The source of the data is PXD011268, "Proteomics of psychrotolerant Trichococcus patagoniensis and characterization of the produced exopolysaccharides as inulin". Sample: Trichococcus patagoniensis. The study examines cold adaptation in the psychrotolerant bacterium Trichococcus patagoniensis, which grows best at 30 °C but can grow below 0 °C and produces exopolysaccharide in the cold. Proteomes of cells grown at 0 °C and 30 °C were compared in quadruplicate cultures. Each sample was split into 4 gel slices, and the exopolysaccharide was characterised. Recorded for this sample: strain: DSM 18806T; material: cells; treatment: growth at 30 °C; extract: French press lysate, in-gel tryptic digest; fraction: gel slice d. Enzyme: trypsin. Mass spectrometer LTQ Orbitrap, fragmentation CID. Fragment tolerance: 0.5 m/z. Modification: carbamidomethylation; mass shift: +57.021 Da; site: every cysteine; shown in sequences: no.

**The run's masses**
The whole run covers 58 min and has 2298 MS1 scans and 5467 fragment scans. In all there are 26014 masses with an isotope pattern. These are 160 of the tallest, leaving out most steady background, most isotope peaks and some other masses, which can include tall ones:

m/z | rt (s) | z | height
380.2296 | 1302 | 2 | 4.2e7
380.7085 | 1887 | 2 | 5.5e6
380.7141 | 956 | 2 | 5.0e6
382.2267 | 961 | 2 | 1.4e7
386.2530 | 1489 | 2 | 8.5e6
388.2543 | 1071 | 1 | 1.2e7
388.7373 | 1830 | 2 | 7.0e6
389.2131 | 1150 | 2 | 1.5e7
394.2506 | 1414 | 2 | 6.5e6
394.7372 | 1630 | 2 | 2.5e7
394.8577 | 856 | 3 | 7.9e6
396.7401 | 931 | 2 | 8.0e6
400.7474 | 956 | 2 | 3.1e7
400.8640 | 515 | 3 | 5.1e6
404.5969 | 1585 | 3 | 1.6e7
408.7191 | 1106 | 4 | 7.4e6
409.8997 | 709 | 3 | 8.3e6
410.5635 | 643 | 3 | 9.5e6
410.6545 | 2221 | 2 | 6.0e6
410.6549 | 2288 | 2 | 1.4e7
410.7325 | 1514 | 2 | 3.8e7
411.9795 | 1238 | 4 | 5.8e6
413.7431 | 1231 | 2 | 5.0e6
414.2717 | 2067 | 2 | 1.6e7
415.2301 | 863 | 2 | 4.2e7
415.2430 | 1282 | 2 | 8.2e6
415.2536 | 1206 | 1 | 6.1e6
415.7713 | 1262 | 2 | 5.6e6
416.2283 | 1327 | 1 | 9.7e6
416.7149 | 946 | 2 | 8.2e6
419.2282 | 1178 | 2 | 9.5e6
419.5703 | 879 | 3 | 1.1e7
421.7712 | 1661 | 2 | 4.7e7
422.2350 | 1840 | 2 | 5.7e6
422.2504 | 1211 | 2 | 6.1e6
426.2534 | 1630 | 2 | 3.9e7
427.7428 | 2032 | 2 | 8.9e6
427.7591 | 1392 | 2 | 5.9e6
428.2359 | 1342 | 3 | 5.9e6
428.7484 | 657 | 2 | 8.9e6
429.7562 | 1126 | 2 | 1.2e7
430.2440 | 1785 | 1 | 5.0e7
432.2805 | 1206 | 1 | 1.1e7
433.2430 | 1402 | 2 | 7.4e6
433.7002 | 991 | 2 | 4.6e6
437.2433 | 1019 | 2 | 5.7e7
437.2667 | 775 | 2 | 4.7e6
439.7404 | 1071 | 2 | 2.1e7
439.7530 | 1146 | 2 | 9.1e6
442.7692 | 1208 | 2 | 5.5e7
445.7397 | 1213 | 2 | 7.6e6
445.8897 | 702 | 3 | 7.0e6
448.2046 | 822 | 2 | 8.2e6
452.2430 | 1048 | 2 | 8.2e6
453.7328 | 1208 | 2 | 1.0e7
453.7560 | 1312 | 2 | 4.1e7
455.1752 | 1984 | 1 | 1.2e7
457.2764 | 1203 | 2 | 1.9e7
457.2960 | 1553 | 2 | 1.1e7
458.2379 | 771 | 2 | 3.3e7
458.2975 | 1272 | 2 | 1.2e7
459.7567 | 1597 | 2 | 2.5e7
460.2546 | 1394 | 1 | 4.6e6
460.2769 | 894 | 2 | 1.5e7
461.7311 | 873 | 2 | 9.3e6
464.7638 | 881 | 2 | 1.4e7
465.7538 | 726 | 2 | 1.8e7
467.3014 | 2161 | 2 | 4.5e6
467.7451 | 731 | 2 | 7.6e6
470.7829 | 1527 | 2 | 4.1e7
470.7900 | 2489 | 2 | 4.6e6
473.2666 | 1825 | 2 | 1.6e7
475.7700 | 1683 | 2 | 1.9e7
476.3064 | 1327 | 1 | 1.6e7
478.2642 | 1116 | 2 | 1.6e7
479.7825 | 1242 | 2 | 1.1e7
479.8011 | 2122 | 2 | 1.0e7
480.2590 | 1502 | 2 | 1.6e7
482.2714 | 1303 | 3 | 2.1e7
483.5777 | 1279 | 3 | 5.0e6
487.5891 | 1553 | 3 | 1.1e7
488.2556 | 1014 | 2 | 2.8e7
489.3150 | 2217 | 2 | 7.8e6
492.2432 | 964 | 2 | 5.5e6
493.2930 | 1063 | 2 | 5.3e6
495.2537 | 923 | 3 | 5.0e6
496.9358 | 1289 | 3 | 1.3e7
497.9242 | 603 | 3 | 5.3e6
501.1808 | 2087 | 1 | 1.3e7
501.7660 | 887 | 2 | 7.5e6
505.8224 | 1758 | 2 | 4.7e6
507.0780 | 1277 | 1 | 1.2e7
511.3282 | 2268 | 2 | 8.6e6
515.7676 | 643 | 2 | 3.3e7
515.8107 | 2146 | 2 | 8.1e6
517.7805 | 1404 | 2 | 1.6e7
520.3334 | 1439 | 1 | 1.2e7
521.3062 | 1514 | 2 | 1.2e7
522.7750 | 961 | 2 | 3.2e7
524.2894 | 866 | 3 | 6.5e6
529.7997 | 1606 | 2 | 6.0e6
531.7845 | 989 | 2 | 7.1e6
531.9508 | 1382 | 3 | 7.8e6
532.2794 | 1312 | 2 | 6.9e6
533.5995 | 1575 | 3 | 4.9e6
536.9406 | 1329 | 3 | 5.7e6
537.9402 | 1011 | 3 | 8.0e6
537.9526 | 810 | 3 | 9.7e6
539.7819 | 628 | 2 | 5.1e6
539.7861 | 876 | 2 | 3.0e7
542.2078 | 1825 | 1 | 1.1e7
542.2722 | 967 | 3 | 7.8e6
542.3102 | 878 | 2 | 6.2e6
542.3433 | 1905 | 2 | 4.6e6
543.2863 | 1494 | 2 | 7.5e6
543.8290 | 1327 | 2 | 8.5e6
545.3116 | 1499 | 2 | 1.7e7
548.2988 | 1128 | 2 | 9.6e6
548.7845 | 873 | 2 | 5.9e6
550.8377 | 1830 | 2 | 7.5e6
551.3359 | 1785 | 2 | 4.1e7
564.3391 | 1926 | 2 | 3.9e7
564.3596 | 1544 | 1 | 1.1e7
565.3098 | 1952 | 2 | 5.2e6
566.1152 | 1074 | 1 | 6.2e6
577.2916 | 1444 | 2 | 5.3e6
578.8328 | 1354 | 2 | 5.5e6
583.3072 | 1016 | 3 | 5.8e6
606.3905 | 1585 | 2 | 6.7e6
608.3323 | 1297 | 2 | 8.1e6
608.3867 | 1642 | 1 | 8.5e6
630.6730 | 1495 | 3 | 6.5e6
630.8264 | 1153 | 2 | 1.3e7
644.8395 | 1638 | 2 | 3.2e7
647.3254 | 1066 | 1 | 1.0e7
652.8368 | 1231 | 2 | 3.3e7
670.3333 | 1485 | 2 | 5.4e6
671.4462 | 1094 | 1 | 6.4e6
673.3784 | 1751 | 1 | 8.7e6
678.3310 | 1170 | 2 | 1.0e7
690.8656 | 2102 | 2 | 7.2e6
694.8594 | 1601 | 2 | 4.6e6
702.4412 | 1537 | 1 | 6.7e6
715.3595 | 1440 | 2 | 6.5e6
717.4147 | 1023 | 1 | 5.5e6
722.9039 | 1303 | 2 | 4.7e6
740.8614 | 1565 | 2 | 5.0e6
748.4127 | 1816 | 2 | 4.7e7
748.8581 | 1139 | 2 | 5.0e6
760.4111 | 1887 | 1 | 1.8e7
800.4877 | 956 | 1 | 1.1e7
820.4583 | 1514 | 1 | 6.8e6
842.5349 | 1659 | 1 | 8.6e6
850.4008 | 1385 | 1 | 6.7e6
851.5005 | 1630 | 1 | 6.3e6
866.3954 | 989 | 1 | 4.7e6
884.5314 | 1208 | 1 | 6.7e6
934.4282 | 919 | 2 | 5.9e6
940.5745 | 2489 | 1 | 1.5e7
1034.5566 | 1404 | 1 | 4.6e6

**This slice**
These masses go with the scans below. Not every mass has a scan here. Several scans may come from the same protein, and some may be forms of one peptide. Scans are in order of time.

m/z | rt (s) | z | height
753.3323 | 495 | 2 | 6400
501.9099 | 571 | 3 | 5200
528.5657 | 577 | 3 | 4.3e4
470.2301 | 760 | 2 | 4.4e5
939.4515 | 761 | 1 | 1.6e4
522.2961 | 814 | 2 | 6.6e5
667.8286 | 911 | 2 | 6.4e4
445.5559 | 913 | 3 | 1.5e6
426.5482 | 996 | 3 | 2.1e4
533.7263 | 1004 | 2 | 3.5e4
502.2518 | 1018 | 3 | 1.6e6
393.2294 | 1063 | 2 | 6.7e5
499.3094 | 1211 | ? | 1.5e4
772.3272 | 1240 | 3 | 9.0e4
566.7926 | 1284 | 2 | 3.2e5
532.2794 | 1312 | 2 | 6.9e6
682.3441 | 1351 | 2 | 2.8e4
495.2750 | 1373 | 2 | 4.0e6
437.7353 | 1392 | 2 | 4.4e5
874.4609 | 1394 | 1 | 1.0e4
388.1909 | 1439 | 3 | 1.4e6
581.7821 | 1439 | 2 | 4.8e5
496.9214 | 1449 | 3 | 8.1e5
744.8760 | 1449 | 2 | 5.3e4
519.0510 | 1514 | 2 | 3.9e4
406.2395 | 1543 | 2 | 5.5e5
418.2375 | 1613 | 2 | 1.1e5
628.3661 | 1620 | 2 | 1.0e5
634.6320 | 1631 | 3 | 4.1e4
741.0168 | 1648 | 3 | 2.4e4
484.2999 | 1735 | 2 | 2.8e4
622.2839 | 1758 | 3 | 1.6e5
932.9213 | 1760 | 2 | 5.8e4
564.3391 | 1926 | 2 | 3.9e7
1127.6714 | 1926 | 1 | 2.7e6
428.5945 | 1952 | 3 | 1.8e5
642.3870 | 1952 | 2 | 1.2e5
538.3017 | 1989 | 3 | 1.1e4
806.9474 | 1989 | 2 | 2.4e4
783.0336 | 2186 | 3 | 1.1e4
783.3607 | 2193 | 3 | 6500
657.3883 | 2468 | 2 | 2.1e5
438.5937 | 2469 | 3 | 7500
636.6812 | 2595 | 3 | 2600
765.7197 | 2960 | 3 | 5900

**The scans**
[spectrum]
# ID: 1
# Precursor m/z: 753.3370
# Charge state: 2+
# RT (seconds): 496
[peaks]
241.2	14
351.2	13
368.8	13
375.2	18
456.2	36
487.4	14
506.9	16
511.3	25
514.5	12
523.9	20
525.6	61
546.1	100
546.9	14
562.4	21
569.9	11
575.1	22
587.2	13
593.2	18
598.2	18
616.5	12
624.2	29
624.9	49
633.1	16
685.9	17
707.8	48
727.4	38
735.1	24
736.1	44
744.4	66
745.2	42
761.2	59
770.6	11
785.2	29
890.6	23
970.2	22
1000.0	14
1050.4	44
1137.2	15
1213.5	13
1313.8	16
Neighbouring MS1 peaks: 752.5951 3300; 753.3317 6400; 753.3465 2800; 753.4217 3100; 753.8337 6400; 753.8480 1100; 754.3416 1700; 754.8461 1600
Hits:
#1 (pyro)-QEQSCESKGNVTR (prob. 99%)
Source protein: tRNA-binding protein (C8U37_10147, A0A2T5IQW1)
Fragment assignments: 375.2 -> y3, 546.1 -> y5, 761.2 -> y7, 890.6 -> y8, 1050.4 -> y9, 525.6 -> y9^2+, 633.1 -> y11^2+, 241.2 -> b2, 456.2 -> b4, 624.2 -> y11-H2O^2+, 351.2 -> b3-H2O, 598.2 -> b5-H2O, 1213.5 -> b11-NH3, 744.4 -> p-H2O^2+

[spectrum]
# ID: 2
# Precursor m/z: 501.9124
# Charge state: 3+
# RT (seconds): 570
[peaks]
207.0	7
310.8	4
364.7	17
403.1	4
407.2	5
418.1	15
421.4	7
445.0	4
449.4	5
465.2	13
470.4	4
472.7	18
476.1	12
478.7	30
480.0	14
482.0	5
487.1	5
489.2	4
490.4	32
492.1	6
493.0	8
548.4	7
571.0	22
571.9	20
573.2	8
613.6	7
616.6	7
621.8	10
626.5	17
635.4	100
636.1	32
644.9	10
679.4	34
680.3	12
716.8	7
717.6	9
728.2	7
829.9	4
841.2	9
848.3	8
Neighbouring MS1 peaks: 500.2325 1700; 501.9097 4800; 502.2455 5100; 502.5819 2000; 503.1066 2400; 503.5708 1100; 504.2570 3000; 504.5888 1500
Hits:
#1 AYEHRALDQSADK (prob. 99%)
Source protein: Small ribosomal subunit protein uS10 (rpsJ, A0A2T5IPA1)
Fragment assignments: 548.4 -> y5, 571.0 -> y10^2+, 635.4 -> y11^2+, 716.8 -> y12^2+, 728.2 -> b6, 364.7 -> b6^2+, 841.2 -> b7, 421.4 -> b7^2+, 621.8 -> b11^2+, 679.4 -> b12^2+, 403.1 -> y4-NH3, 626.5 -> y11-H2O^2+, 207.0 -> a2, 478.7 -> b8^2+ or y12^3+

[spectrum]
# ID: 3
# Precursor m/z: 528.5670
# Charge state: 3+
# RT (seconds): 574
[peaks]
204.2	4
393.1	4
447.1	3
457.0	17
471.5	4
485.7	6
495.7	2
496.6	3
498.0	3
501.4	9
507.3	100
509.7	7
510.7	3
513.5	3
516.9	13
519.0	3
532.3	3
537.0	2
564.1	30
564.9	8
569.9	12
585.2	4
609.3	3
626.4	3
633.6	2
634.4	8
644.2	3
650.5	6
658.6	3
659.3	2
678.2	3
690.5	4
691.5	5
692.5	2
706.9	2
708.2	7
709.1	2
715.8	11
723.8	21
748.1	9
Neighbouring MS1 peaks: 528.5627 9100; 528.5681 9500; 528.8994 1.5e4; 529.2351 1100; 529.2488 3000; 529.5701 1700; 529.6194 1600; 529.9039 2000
Hits:
#1 HM(ox)GDAGYKVEM(ox)EGK (prob. 99%)
Source protein: Chaperone protein DnaK (dnaK, A0A2T5ILN3)
Fragment assignments: 609.3 -> y5, 708.2 -> y6, 564.1 -> y10^2+, 723.8 -> y13^2+, 457.0 -> b4, 585.2 -> b6, 748.1 -> b7, 626.4 -> b11^2+, 709.1 -> y6 isotope

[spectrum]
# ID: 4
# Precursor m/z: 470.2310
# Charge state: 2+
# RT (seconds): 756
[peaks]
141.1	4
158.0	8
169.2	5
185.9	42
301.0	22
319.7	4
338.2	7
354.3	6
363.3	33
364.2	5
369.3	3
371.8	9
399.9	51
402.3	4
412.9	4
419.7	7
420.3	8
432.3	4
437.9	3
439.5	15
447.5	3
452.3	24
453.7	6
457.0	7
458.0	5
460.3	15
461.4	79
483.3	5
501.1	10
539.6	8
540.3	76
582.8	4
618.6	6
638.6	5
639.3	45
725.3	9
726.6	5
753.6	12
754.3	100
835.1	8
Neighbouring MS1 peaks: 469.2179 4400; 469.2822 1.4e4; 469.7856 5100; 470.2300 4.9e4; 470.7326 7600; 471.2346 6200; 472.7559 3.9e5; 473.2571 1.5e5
Hits:
#1 NADVTTYR (prob. 99%)
Source protein: Mini-ribonuclease 3 (mrnC, A0A2T5IJH7)
Fragment assignments: 338.2 -> y2, 439.5 -> y3, 540.3 -> y4, 639.3 -> y5, 754.3 -> y6, 185.9 -> b2, 301.0 -> b3, 501.1 -> b5, 483.3 -> b5-H2O, 158.0 -> a2 or y1-NH3, 461.4 -> p-H2O^2+

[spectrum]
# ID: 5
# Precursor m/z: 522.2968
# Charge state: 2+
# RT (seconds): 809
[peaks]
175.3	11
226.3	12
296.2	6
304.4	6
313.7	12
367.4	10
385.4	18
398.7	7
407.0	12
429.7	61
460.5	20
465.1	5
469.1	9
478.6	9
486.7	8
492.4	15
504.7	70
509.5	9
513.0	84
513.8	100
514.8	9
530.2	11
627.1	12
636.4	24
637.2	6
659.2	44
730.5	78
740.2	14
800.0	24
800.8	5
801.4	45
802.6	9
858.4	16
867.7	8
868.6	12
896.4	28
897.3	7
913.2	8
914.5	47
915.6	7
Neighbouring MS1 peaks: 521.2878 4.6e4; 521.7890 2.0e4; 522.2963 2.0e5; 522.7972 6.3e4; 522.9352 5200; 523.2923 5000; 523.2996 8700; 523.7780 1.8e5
Hits:
#1 ANKAELIER (prob. 99%)
Source protein: DNA-binding protein HU (C8U37_10774, A0A2T5ILK6)
Fragment assignments: 530.2 -> y4, 659.2 -> y5, 730.5 -> y6, 858.4 -> y7, 429.7 -> y7^2+, 486.7 -> y8^2+, 627.1 -> b6, 740.2 -> b7, 296.2 -> b3-H2O, 513.0 -> p-H2O^2+

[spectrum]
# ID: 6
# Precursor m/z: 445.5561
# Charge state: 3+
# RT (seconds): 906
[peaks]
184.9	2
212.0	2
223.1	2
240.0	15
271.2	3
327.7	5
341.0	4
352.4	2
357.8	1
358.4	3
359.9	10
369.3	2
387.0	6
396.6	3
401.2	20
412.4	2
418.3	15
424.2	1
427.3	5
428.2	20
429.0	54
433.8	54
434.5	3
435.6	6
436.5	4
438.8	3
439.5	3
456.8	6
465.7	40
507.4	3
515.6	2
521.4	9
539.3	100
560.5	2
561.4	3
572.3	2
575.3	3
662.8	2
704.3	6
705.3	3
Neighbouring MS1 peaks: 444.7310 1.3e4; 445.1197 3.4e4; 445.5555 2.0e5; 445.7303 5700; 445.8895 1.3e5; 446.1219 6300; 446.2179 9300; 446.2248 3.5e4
Hits:
#1 EQFEM(ox)LTHKR (prob. 99%)
Source protein: Small ribosomal subunit protein uS10 (rpsJ, A0A2T5IPA1)
Fragment assignments: 271.2 -> y4^2+, 327.7 -> y5^2+, 401.2 -> y6^2+, 465.7 -> y7^2+, 539.3 -> y8^2+, 359.9 -> y8^3+, 240.0 -> b2-H2O

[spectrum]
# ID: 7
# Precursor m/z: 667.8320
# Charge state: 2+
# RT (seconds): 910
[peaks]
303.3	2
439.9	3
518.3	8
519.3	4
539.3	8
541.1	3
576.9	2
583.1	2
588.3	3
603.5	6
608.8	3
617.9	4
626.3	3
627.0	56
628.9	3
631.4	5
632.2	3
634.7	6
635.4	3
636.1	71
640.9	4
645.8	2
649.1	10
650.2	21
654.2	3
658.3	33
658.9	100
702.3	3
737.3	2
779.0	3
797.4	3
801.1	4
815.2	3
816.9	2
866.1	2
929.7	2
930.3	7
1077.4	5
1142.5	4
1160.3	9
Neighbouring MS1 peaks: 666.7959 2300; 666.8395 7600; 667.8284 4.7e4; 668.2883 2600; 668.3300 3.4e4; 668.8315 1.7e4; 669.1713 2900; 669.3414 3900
Hits:
#1 EQFEM(ox)LTHKR (prob. 99%)
Source protein: Small ribosomal subunit protein uS10 (rpsJ, A0A2T5IPA1)
Fragment assignments: 541.1 -> y4, 654.2 -> y5, 930.3 -> y7, 1077.4 -> y8, 539.3 -> y8^2+, 1160.3 -> b9, 1142.5 -> b9-H2O, 658.9 -> p-H2O^2+

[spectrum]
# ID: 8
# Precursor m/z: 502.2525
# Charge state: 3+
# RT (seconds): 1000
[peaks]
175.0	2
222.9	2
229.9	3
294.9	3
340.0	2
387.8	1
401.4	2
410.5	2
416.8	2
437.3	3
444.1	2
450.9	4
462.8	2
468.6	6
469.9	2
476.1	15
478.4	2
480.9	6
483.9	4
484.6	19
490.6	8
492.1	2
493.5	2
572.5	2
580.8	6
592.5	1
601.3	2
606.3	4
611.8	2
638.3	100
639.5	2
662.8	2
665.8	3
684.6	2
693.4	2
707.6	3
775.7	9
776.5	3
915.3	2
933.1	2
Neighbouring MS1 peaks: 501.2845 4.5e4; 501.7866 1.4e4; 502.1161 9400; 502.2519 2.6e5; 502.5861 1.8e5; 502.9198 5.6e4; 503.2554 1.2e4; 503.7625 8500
Hits:
#1 TQDM(ox)LSQIKPGDR (prob. 99%)
Source protein: Protein translocase subunit yajC (C8U37_1339, A0A2T5I810)
Fragment assignments: 175.0 -> y1, 444.1 -> y4, 450.9 -> y8^2+, 580.8 -> y10^2+, 638.3 -> y11^2+, 229.9 -> b2, 492.1 -> b4, 665.8 -> b12^2+, 693.4 -> y12-H2O^2+

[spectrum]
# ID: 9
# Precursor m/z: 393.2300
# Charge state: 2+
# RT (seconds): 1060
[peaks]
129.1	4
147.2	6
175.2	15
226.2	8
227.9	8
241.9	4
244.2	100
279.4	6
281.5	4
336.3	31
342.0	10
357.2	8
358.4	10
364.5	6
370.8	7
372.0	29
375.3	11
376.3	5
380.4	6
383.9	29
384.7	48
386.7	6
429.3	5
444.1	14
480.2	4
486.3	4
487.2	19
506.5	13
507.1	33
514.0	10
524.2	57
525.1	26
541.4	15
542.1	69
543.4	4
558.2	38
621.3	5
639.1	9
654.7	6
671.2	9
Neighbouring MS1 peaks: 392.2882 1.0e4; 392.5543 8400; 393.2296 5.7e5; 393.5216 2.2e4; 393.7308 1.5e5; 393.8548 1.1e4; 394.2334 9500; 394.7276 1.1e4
Hits:
#1 GGLNSIPK (prob. 50%)
#2 GGLNSLPK (prob. 50%)
These differ only by I and L, which have the same mass.
Source protein: Putative glutamine transport system permease protein (C8U37_11427, A0A2T5IHI5)
Fragment assignments for the first candidate: 147.2 -> y1, 244.2 -> y2, 357.2 -> y3, 444.1 -> y4, 558.2 -> y5, 671.2 -> y6, 336.3 -> y6^2+, 364.5 -> y7^2+, 227.9 -> b3, 342.0 -> b4, 542.1 -> b6, 639.1 -> b7, 524.2 -> b6-H2O, 621.3 -> b7-H2O, 383.9 -> p-H2O^2+

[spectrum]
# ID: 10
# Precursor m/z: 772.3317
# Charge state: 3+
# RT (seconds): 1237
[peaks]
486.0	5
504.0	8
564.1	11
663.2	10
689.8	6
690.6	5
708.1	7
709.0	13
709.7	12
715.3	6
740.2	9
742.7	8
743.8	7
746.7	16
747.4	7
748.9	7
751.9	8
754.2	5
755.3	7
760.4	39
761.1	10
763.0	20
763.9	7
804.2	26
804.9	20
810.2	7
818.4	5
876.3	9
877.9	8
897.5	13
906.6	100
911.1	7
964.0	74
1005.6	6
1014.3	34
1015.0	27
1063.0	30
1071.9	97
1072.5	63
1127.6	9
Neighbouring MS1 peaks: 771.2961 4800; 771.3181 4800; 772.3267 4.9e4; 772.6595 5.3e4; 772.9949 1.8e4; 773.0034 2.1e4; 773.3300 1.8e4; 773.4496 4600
Hits:
#1 ATDTDGFDNEHQSSFVSSENK (prob. 99%)
Source protein: Uncharacterized protein (C8U37_10779, A0A2T5ILL4)
Fragment assignments: 564.1 -> y5, 663.2 -> y6, 810.2 -> y7, 689.8 -> y12^2+, 746.7 -> y13^2+, 804.2 -> y14^2+, 877.9 -> y15^2+, 906.6 -> y16^2+, 964.0 -> y17^2+, 1014.3 -> y18^2+, 1071.9 -> y19^2+, 504.0 -> b5, 708.1 -> b7, 709.7 -> b13^2+, 876.3 -> b16^2+, 1063.0 -> y19-H2O^2+, 897.5 -> y8 or y16-H2O^2+

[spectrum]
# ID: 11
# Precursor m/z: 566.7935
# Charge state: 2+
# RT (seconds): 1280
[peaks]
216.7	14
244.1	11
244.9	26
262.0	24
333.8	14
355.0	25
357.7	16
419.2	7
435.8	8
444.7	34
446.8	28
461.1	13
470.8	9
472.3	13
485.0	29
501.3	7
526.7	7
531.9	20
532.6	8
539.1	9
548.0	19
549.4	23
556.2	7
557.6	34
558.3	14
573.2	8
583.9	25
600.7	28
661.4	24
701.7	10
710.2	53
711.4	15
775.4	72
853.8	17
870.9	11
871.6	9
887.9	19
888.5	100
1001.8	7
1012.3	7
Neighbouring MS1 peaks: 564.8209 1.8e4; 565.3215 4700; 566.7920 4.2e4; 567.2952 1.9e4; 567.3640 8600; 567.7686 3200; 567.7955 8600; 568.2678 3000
Hits:
#1 MLINEGNVSR (prob. 99%)
Source protein: Putative pre-16S rRNA nuclease (C8U37_101184, A0A2T5IR99)
Fragment assignments: 262.0 -> y2, 661.4 -> y6, 775.4 -> y7, 888.5 -> y8, 444.7 -> y8^2+, 501.3 -> y9^2+, 244.9 -> b2, 472.3 -> b4, 244.1 -> y2-H2O, 435.8 -> y8-H2O^2+, 573.2 -> a5, 557.6 -> p-H2O^2+

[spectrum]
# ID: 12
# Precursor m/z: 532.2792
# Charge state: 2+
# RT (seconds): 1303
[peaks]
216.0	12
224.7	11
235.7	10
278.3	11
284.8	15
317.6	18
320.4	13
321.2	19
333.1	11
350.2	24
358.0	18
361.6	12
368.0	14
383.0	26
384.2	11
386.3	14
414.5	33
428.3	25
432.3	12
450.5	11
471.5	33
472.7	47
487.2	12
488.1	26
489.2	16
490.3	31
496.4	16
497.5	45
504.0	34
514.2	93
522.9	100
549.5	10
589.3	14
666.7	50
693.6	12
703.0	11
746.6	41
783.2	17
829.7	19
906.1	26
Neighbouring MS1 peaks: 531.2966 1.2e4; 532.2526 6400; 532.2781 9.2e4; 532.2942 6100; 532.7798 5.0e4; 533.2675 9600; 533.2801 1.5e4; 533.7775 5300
Hits: unidentified

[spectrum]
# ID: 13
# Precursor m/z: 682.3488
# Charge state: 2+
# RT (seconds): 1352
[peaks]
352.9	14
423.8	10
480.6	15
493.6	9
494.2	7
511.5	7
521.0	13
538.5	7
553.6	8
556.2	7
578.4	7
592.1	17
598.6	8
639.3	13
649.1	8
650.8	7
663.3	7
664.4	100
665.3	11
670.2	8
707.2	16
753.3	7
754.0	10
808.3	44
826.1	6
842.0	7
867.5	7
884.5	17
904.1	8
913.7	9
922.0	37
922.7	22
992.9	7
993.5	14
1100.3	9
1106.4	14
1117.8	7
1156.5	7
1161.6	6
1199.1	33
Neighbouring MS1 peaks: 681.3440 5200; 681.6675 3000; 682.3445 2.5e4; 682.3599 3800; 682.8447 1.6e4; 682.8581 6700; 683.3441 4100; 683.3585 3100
Hits:
#1 EQLANTDAQFVK (prob. 99%)
Source protein: Uncharacterized protein DUF1827 (C8U37_10189, A0A2T5IR13)
Fragment assignments: 521.0 -> y4, 592.1 -> y5, 707.2 -> y6, 808.3 -> y7, 922.0 -> y8, 993.5 -> y9, 1106.4 -> y10, 553.6 -> y10^2+, 556.2 -> b5, 352.9 -> b3-H2O, 639.3 -> b6-H2O, 754.0 -> b7-H2O, 826.1 -> b8-NH3, 1100.3 -> b10-H2O

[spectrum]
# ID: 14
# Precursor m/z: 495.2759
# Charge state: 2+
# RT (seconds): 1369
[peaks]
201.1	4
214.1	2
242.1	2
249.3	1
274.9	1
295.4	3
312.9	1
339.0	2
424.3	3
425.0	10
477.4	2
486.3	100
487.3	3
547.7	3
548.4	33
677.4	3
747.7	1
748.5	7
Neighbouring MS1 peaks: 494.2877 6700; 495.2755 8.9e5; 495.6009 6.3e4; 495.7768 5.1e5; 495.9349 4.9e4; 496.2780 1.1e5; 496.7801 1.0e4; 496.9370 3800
Hits:
#1 QIAEPYIR (prob. 70%)
#2 other (prob. 30%)
Source protein: Uridylate kinase (pyrH, A0A2T5IKA7), if the peptide is right
Fragment assignments: 548.4 -> y4, 677.4 -> y5, 748.5 -> y6, 295.4 -> b3-H2O, 424.3 -> b4-H2O, 425.0 -> b4-NH3, 486.3 -> p-H2O^2+

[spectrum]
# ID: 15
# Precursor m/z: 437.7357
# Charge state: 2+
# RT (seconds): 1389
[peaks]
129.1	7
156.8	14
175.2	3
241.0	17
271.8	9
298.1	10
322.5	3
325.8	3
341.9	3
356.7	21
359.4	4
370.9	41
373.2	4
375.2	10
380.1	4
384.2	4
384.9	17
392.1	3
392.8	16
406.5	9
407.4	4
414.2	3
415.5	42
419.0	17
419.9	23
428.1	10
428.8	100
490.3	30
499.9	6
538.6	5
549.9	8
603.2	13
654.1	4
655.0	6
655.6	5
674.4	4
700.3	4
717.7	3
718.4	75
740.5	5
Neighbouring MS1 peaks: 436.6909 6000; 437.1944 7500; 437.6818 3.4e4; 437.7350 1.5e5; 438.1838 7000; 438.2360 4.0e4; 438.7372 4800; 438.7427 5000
Hits:
#1 GVDIDSIR (prob. 98%)
Source protein: Amino acid ABC transporter ATP-binding protein (PAAT family) (C8U37_11458, A0A2T5IHL4)
Fragment assignments: 375.2 -> y3, 490.3 -> y4, 603.2 -> y5, 718.4 -> y6, 156.8 -> b2, 271.8 -> b3, 384.9 -> b4, 428.8 -> p-H2O^2+

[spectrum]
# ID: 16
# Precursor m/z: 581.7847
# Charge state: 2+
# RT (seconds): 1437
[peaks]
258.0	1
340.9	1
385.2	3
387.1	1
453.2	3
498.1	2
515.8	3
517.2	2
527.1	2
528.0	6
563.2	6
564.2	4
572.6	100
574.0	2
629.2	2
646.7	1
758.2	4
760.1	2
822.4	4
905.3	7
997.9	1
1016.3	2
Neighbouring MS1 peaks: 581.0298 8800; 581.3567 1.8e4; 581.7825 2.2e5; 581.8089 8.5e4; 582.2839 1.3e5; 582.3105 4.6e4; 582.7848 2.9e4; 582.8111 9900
Relative to scan 7, this peptide measures about 172.09 Da lighter. Shifted by that mass, divided by the ion's charge: scan 7's y7 to 758.2 (y6 here), y8 to 905.3 (y7 here), y8^2+ to 453.2 (y7^2+ here).
Hits:
#1 EQFEMLTHK (prob. 99%)
Source protein: Small ribosomal subunit protein uS10 (rpsJ, A0A2T5IPA1)
Fragment assignments: 385.2 -> y3, 498.1 -> y4, 629.2 -> y5, 758.2 -> y6, 905.3 -> y7, 453.2 -> y7^2+, 258.0 -> b2, 1016.3 -> b8, 387.1 -> b3-H2O, 572.6 -> p-H2O^2+

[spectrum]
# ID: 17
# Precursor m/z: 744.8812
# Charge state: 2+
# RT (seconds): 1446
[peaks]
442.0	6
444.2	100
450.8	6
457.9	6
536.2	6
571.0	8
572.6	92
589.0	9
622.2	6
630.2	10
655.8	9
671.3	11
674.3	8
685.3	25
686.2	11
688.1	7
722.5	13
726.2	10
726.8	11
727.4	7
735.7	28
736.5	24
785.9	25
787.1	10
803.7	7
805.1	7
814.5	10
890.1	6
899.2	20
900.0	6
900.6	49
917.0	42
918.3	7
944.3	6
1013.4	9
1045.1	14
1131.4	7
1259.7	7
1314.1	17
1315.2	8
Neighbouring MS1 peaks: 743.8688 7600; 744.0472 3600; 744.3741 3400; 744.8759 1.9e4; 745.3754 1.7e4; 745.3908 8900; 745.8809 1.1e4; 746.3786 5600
Relative to scan 8, the neutral mass is about 15.99 Da lighter. Recurring here: that scan's y4 and y8^2+. Shifted by that mass, divided by the ion's charge: that scan's y10^2+ to 572.6, y11^2+ to 630.2.
Hits:
#1 TQDMLSQIKPGDR (prob. 99%)
Source protein: Protein translocase subunit yajC (C8U37_1339, A0A2T5I810)
Fragment assignments: 444.2 -> y4, 685.3 -> y6, 900.6 -> y8, 450.8 -> y8^2+, 1013.4 -> y9, 572.6 -> y10^2+, 630.2 -> y11^2+, 589.0 -> b5, 917.0 -> b8, 457.9 -> b4-H2O, 571.0 -> b5-H2O, 899.2 -> b8-H2O, 735.7 -> p-H2O^2+, 686.2 -> y6 isotope

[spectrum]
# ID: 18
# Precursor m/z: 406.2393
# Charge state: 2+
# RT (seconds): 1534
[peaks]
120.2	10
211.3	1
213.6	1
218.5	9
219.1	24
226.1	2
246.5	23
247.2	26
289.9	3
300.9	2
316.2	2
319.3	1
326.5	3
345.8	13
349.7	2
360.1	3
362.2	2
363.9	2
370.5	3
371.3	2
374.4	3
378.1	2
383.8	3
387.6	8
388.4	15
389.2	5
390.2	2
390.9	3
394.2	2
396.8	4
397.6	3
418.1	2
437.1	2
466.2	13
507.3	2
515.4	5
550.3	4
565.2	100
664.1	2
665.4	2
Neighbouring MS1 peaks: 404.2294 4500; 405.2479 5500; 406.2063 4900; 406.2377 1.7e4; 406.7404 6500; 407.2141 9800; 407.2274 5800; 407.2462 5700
Hits:
#1 FVVGYVK (prob. 98%)
Source protein: tRNA-binding protein (C8U37_10147, A0A2T5IQW1)
Fragment assignments: 466.2 -> y4, 565.2 -> y5, 247.2 -> b2, 665.4 -> b6, 219.1 -> a2

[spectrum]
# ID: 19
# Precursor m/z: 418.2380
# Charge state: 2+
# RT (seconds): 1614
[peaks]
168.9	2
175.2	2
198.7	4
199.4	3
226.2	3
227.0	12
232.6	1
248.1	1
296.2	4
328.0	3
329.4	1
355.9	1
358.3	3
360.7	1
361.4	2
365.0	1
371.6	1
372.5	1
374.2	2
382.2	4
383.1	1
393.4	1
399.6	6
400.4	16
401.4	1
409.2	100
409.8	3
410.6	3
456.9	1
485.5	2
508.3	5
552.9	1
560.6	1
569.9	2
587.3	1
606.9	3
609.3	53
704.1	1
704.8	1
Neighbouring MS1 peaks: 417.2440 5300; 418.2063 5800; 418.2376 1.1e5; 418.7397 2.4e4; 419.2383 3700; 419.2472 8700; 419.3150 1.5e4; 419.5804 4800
Hits:
#1 ILTFGER (prob. 35%)
#2 other (prob. 65%)
Source protein: DeoR family transcriptional regulator (C8U37_11261, A0A2T5IJ15), if the peptide is right
Fragment assignments: 508.3 -> y4, 609.3 -> y5, 227.0 -> b2, 199.4 -> a2, 409.2 -> p-H2O^2+

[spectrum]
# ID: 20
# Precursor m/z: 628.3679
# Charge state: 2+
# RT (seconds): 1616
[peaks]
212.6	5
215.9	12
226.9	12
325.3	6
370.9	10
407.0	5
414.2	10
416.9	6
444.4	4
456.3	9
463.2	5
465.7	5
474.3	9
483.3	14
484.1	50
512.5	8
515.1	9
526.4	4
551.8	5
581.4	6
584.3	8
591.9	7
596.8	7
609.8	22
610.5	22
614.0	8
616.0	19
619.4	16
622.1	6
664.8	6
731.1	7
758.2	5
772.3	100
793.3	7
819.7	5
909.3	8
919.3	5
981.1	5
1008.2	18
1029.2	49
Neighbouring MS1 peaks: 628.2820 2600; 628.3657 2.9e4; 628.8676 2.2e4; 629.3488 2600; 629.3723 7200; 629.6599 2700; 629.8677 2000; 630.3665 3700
Hits:
#1 LISAVPLTADQK (prob. 90%)
Source protein: ATP synthase subunit delta (atpH, A0A2T5IN92)
Fragment assignments: 772.3 -> y7, 1029.2 -> y10, 515.1 -> y10^2+, 226.9 -> b2, 484.1 -> b5, 581.4 -> b6, 456.3 -> a5, 619.4 -> p-H2O^2+

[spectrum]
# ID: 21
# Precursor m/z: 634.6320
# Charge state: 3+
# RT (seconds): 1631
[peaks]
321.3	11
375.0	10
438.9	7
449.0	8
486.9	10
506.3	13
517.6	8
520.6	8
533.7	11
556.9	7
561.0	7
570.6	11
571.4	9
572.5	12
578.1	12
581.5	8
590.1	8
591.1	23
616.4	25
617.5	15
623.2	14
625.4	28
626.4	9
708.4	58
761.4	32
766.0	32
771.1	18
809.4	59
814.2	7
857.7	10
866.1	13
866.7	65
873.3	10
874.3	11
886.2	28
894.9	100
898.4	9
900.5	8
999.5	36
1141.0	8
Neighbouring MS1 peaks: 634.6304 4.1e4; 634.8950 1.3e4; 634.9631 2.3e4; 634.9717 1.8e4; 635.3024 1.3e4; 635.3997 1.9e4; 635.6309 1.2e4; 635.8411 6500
Hits:
#1 IGNSDFQEIHPCESLR (prob. 99%)
Source protein: Uncharacterized protein (C8U37_10779, A0A2T5ILL4)
Fragment assignments: 761.4 -> y6, 898.4 -> y7, 506.3 -> y8^2+, 708.4 -> y11^2+, 766.0 -> y12^2+, 809.4 -> y13^2+, 866.7 -> y14^2+, 578.1 -> y14^3+, 894.9 -> y15^2+, 616.4 -> b6-H2O

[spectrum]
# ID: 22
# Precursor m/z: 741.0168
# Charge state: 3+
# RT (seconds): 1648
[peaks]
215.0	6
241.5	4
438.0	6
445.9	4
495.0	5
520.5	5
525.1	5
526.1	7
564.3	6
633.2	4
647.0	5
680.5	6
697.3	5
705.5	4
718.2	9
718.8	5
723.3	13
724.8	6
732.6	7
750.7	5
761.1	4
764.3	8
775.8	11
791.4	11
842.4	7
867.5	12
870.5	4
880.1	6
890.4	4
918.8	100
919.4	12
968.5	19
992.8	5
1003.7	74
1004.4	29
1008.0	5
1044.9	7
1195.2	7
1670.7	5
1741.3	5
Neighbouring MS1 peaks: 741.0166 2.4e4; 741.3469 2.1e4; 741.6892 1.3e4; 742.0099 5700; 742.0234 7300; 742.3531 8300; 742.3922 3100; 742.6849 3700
Hits:
#1 TLAVPIVHM(ox)M(ox)DAAAEEGDYR (prob. 90%)
Source protein: PTS system mannose-specific IIC component (C8U37_10882, A0A2T5IL07)
Fragment assignments: 764.3 -> y13^2+, 870.5 -> y15^2+, 918.8 -> y16^2+, 968.5 -> y17^2+, 1003.7 -> y18^2+, 215.0 -> b2, 718.2 -> b14-H2O^2+

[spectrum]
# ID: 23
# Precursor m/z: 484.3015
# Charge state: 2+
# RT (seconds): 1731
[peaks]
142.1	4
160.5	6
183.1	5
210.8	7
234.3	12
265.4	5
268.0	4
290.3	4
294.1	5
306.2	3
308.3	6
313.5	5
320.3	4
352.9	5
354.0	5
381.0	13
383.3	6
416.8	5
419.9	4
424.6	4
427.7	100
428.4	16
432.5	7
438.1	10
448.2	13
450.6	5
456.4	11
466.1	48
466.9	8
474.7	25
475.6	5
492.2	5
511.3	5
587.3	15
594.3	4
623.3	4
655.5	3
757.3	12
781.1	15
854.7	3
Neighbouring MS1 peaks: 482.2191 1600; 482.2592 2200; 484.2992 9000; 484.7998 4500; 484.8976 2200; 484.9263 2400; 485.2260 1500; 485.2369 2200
Hits:
#1 IPAVIEAVR (prob. 75%)
#2 other (prob. 25%)
Source protein: Chaperone protein DnaK (dnaK, A0A2T5ILN3), if the peptide is right
Fragment assignments: 587.3 -> y5, 294.1 -> y5^2+, 757.3 -> y7, 427.7 -> y8^2+, 381.0 -> b4, 623.3 -> b6, 183.1 -> a2

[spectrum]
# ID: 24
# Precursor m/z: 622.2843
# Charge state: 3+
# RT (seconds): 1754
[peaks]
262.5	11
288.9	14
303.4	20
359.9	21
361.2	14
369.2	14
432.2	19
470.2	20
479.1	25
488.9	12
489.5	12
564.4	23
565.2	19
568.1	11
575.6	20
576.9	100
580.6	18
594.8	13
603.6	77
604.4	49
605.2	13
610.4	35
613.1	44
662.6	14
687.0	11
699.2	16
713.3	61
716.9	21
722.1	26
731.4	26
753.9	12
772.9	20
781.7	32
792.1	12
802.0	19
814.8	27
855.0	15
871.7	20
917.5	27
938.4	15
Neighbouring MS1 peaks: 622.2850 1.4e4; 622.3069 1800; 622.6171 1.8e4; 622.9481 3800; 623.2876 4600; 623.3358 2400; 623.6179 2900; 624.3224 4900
Hits:
#1 NGMTPIVCCGETLEQR (prob. 90%)
Source protein: Triosephosphate isomerase (tpiA, A0A2T5IN60)
Fragment assignments: 432.2 -> y3, 576.9 -> y9^2+, 731.4 -> y12^2+, 713.3 -> b7, 610.4 -> b11^2+, 303.4 -> y2 or b3, 772.9 -> b14-H2O^2+ or y13-H2O^2+, 781.7 -> b14^2+ or y13^2+

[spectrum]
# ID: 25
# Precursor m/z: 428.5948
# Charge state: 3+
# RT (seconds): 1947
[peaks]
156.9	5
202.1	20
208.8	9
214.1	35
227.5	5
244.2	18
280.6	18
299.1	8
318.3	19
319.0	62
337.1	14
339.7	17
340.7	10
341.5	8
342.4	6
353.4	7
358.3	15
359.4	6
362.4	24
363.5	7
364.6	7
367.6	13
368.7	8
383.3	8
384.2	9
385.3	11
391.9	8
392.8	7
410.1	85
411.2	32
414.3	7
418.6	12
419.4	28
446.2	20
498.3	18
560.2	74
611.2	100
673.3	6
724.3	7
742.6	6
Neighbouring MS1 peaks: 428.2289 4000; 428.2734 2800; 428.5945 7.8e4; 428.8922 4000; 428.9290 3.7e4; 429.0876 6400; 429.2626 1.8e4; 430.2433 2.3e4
Hits:
#1 RLIDIINPTTK (prob. 99%)
Source protein: Small ribosomal subunit protein uS10 (rpsJ, A0A2T5IPA1)
Fragment assignments: 446.2 -> y4, 560.2 -> y5, 280.6 -> y5^2+, 673.3 -> y6, 337.1 -> y6^2+, 383.3 -> b3, 498.3 -> b4, 611.2 -> b5, 724.3 -> b6

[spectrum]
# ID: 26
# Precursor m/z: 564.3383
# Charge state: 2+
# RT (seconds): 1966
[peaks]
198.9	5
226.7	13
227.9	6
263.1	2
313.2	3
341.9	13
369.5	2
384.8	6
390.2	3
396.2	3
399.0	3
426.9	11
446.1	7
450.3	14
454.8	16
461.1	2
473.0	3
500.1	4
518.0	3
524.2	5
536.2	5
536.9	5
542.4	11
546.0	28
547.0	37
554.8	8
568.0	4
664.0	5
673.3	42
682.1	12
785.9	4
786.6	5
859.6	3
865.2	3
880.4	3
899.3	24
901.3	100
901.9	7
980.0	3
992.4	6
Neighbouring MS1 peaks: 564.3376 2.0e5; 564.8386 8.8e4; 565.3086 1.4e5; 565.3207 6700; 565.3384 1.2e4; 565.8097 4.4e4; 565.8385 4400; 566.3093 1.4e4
Against scan 25, the neutral mass is about 156.10 Da lighter. Recurring here: that scan's y4 and y6. Moved by the same mass: scan 25's b3 to 226.7 (b2 here), b4 to 341.9 (b3 here), b5 to 454.8 (b4 here), b6 to 568.0 (b5 here).
Hits:
#1 LIDIINPTTK (prob. 99%)
Source protein: Small ribosomal subunit protein uS10 (rpsJ, A0A2T5IPA1)
Fragment assignments: 446.1 -> y4, 673.3 -> y6, 901.3 -> y8, 226.7 -> b2, 341.9 -> b3, 454.8 -> b4, 568.0 -> b5, 682.1 -> b6, 880.4 -> b8, 198.9 -> a2, 426.9 -> a4

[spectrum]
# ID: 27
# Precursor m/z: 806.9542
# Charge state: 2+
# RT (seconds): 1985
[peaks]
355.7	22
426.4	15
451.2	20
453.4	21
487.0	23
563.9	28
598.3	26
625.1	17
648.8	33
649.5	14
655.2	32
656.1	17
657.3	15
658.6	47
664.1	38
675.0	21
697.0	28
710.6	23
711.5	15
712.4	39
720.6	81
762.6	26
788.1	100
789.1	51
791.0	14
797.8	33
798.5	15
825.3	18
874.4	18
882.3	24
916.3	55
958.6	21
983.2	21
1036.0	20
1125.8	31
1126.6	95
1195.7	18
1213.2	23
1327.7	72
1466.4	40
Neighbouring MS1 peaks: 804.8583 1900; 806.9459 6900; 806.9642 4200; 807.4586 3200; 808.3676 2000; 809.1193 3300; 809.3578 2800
Hits:
#1 TAINSPIQGTAADIIK (prob. 99%)
Source protein: DNA polymerase I (polA, A0A2T5IQV1)
Fragment assignments: 788.1 -> y8, 916.3 -> y9, 1126.6 -> y11, 563.9 -> y11^2+, 1327.7 -> y13, 664.1 -> y13^2+, 720.6 -> y14^2+, 487.0 -> b5, 697.0 -> b7, 825.3 -> b8, 882.3 -> b9, 983.2 -> b10, 1466.4 -> b15, 598.3 -> y12-H2O^2+, 797.8 -> p-H2O^2+, 789.1 -> y8 isotope

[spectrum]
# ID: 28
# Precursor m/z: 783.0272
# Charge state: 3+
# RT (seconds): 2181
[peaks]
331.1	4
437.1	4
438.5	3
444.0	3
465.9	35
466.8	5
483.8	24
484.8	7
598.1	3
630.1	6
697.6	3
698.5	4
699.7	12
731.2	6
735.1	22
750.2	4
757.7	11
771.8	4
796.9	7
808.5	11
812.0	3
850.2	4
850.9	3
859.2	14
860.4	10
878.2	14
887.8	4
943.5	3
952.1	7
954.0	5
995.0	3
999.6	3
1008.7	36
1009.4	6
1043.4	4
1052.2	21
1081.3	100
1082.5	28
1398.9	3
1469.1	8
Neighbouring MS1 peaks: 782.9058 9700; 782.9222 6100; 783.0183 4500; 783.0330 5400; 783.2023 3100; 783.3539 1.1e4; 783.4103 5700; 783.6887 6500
Hits:
#1 VAAQNCYFEEEGAFTGEISPK (prob. 90%)
Source protein: Triosephosphate isomerase (tpiA, A0A2T5IN60)
Fragment assignments: 331.1 -> y3, 444.0 -> y4, 630.1 -> y6, 731.2 -> y7, 878.2 -> y8, 483.8 -> b5, 954.0 -> b8, 699.7 -> b12^2+, 735.1 -> b13^2+, 808.5 -> b14^2+, 859.2 -> b15^2+, 887.8 -> b16^2+, 952.1 -> b17^2+, 1008.7 -> b18^2+, 1052.2 -> b19^2+, 465.9 -> b5-H2O, 850.2 -> b15-H2O^2+, 1043.4 -> b19-H2O^2+, 466.8 -> b5-H2O isotope, 484.8 -> b5 isotope

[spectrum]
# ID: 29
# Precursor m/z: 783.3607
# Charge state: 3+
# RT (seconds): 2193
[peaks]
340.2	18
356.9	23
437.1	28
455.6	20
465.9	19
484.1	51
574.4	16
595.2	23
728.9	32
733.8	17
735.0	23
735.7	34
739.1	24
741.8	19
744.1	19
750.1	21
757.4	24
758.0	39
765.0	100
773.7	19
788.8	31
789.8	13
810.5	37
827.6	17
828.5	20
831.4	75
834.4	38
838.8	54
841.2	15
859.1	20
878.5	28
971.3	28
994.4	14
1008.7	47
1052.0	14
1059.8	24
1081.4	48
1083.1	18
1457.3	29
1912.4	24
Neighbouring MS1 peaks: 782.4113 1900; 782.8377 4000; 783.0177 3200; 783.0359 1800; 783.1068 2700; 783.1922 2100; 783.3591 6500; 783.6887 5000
Hits: none found

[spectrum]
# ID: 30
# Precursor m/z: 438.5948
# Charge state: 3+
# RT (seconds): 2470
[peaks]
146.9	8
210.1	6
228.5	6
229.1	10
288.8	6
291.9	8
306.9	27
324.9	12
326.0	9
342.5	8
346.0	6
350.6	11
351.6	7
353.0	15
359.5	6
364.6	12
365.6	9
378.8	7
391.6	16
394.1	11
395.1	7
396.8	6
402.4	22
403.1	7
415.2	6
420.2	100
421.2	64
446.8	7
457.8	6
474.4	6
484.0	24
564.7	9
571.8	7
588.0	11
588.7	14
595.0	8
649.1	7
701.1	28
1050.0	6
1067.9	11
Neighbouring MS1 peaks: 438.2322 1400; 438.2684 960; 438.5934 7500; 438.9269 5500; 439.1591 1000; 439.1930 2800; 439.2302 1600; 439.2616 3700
Hits:
#1 VATVLELNDLVK (prob. 99%)
Source protein: Large ribosomal subunit protein bL12 (rplL, A0A2T5IJF2)
Fragment assignments: 146.9 -> y1, 588.0 -> y5, 701.1 -> y6, 484.0 -> b5, 306.9 -> b6^2+, 353.0 -> b4-H2O, 595.0 -> b6-H2O, 342.5 -> y6-NH3^2+ or y6-H2O^2+

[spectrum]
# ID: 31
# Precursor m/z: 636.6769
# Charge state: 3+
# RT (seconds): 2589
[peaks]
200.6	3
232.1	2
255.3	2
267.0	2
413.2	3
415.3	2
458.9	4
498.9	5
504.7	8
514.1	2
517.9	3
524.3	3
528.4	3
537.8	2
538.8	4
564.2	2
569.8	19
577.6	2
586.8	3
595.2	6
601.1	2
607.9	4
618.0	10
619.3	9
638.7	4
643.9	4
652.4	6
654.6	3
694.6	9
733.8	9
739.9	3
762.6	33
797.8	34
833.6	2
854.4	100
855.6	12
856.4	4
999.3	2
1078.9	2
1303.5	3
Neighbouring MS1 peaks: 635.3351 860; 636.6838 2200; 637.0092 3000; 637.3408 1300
Hits:
#1 SILAGYLDDSTQILKDR (prob. 90%)
Source protein: Amino acid ABC transporter substrate-binding protein (PAAT family) (C8U37_11425, A0A2T5IHG3)
Fragment assignments: 652.4 -> y11^2+, 733.8 -> y12^2+, 762.6 -> y13^2+, 797.8 -> y14^2+, 854.4 -> y15^2+, 569.8 -> y15^3+, 607.9 -> y16^3+, 833.6 -> b8, 586.8 -> y10-H2O^2+

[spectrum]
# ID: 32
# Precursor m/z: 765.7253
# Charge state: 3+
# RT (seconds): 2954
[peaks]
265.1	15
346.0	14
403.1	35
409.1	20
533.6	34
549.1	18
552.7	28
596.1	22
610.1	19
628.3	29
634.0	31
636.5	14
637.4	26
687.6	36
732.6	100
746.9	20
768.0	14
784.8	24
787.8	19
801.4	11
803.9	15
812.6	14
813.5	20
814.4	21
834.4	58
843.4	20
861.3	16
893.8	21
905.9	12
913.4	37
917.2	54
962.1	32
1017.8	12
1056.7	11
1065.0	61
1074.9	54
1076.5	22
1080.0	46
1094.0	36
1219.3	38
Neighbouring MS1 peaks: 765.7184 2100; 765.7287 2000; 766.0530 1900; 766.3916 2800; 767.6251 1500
Hits:
#1 KETYNFSDAYYVDAVGLLVK (prob. 90%)
Source protein: Amino acid ABC transporter substrate-binding protein (PAAT family) (C8U37_11425, A0A2T5IHG3)
Fragment assignments: 265.1 -> y5^2+, 628.3 -> y6, 814.4 -> y8, 913.4 -> y9, 1076.5 -> y10, 1219.3 -> b10, 610.1 -> b10^2+, 834.4 -> b14^2+, 1074.9 -> b19^2+

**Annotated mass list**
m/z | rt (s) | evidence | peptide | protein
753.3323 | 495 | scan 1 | (pyro)-QEQSCESKGNVTR | tRNA-binding protein (A0A2T5IQW1)
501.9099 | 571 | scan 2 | AYEHRALDQSADK | rpsJ
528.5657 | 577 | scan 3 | HM(ox)GDAGYKVEM(ox)EGK | dnaK
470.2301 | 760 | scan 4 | NADVTTYR | mrnC
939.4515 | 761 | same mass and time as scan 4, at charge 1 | NADVTTYR | mrnC
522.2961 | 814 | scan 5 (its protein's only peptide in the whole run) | ANKAELIER | DNA-binding protein HU (A0A2T5ILK6) (rests on one peptide)
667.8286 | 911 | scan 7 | EQFEM(ox)LTHKR | rpsJ
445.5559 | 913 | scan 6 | EQFEM(ox)LTHKR | rpsJ
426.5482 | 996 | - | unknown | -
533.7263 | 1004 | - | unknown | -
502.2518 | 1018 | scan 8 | TQDM(ox)LSQIKPGDR | Protein translocase subunit yajC (A0A2T5I810)
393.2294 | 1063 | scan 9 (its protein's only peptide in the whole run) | GGLNSIPK (I or L uncertain) | Putative glutamine transport system permease protein (A0A2T5IHI5) (rests on one peptide)
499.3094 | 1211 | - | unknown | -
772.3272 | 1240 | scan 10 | ATDTDGFDNEHQSSFVSSENK | Uncharacterized protein (A0A2T5ILL4)
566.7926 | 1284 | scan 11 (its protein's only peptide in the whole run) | MLINEGNVSR | Putative pre-16S rRNA nuclease (A0A2T5IR99) (rests on one peptide)
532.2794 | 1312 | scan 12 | unknown | -
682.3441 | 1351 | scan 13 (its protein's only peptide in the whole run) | EQLANTDAQFVK | Uncharacterized protein DUF1827 (A0A2T5IR13) (rests on one peptide)
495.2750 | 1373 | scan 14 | QIAEPYIR (uncertain) | pyrH, if the peptide is right
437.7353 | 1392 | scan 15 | GVDIDSIR | Amino acid ABC transporter ATP-binding protein (PAAT family) (A0A2T5IHL4)
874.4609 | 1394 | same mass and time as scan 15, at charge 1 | GVDIDSIR | Amino acid ABC transporter ATP-binding protein (PAAT family) (A0A2T5IHL4)
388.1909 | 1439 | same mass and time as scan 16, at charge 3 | EQFEMLTHK | rpsJ
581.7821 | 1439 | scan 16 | EQFEMLTHK | rpsJ
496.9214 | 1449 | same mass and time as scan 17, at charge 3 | TQDMLSQIKPGDR | Protein translocase subunit yajC (A0A2T5I810)
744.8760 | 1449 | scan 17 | TQDMLSQIKPGDR | Protein translocase subunit yajC (A0A2T5I810)
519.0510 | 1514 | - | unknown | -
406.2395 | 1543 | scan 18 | FVVGYVK | tRNA-binding protein (A0A2T5IQW1)
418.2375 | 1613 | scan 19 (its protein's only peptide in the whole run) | ILTFGER (only a guess) | DeoR family transcriptional regulator (A0A2T5IJ15), if the peptide is right (rests on one peptide)
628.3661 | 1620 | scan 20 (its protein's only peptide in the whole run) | LISAVPLTADQK | atpH (rests on one peptide)
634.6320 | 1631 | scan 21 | IGNSDFQEIHPCESLR | Uncharacterized protein (A0A2T5ILL4)
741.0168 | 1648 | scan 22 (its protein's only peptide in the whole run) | TLAVPIVHM(ox)M(ox)DAAAEEGDYR | PTS system mannose-specific IIC component (A0A2T5IL07) (rests on one peptide)
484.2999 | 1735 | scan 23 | IPAVIEAVR (uncertain) | dnaK, if the peptide is right
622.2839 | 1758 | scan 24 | NGMTPIVCCGETLEQR | tpiA
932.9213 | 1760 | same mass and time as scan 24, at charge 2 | NGMTPIVCCGETLEQR | tpiA
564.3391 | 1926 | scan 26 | LIDIINPTTK | rpsJ
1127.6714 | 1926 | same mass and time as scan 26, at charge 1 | LIDIINPTTK | rpsJ
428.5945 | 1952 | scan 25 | RLIDIINPTTK | rpsJ
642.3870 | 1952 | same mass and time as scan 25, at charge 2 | RLIDIINPTTK | rpsJ
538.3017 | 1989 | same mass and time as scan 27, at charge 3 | TAINSPIQGTAADIIK | polA
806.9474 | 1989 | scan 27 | TAINSPIQGTAADIIK | polA
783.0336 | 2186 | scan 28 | VAAQNCYFEEEGAFTGEISPK | tpiA
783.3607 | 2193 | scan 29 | unknown | -
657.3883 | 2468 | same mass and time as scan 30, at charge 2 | VATVLELNDLVK | rplL
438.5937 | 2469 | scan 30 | VATVLELNDLVK | rplL
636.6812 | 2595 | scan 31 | SILAGYLDDSTQILKDR | Amino acid ABC transporter substrate-binding protein (PAAT family) (A0A2T5IHG3)
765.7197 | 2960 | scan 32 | KETYNFSDAYYVDAVGLLVK | Amino acid ABC transporter substrate-binding protein (PAAT family) (A0A2T5IHG3)

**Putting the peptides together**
- Scans 1 and 18: 2 peptides of tRNA-binding protein (C8U37_10147, A0A2T5IQW1). These scans cover residues 26-38 and 98-104 of its 204 residues.
- Scans 2, 6, 7, 16, 25 and 26: 5 peptides of Small ribosomal subunit protein uS10 (rpsJ, A0A2T5IPA1). These scans cover residues 12-24 and 63-82 of its 102 residues.
- Scans 10 and 21: 2 peptides of Uncharacterized protein (C8U37_10779, A0A2T5ILL4). These scans cover residues 40-55 and 119-139 of its 158 residues.
- Scans 24 and 28: 2 peptides of Triosephosphate isomerase (tpiA, A0A2T5IN60). These scans cover residues 61-81 and 119-134 of its 251 residues.
- Scans 31 and 32: 2 peptides of Amino acid ABC transporter substrate-binding protein (PAAT family) (C8U37_11425, A0A2T5IHG3). These scans cover residues 130-149 and 216-232 of its 277 residues.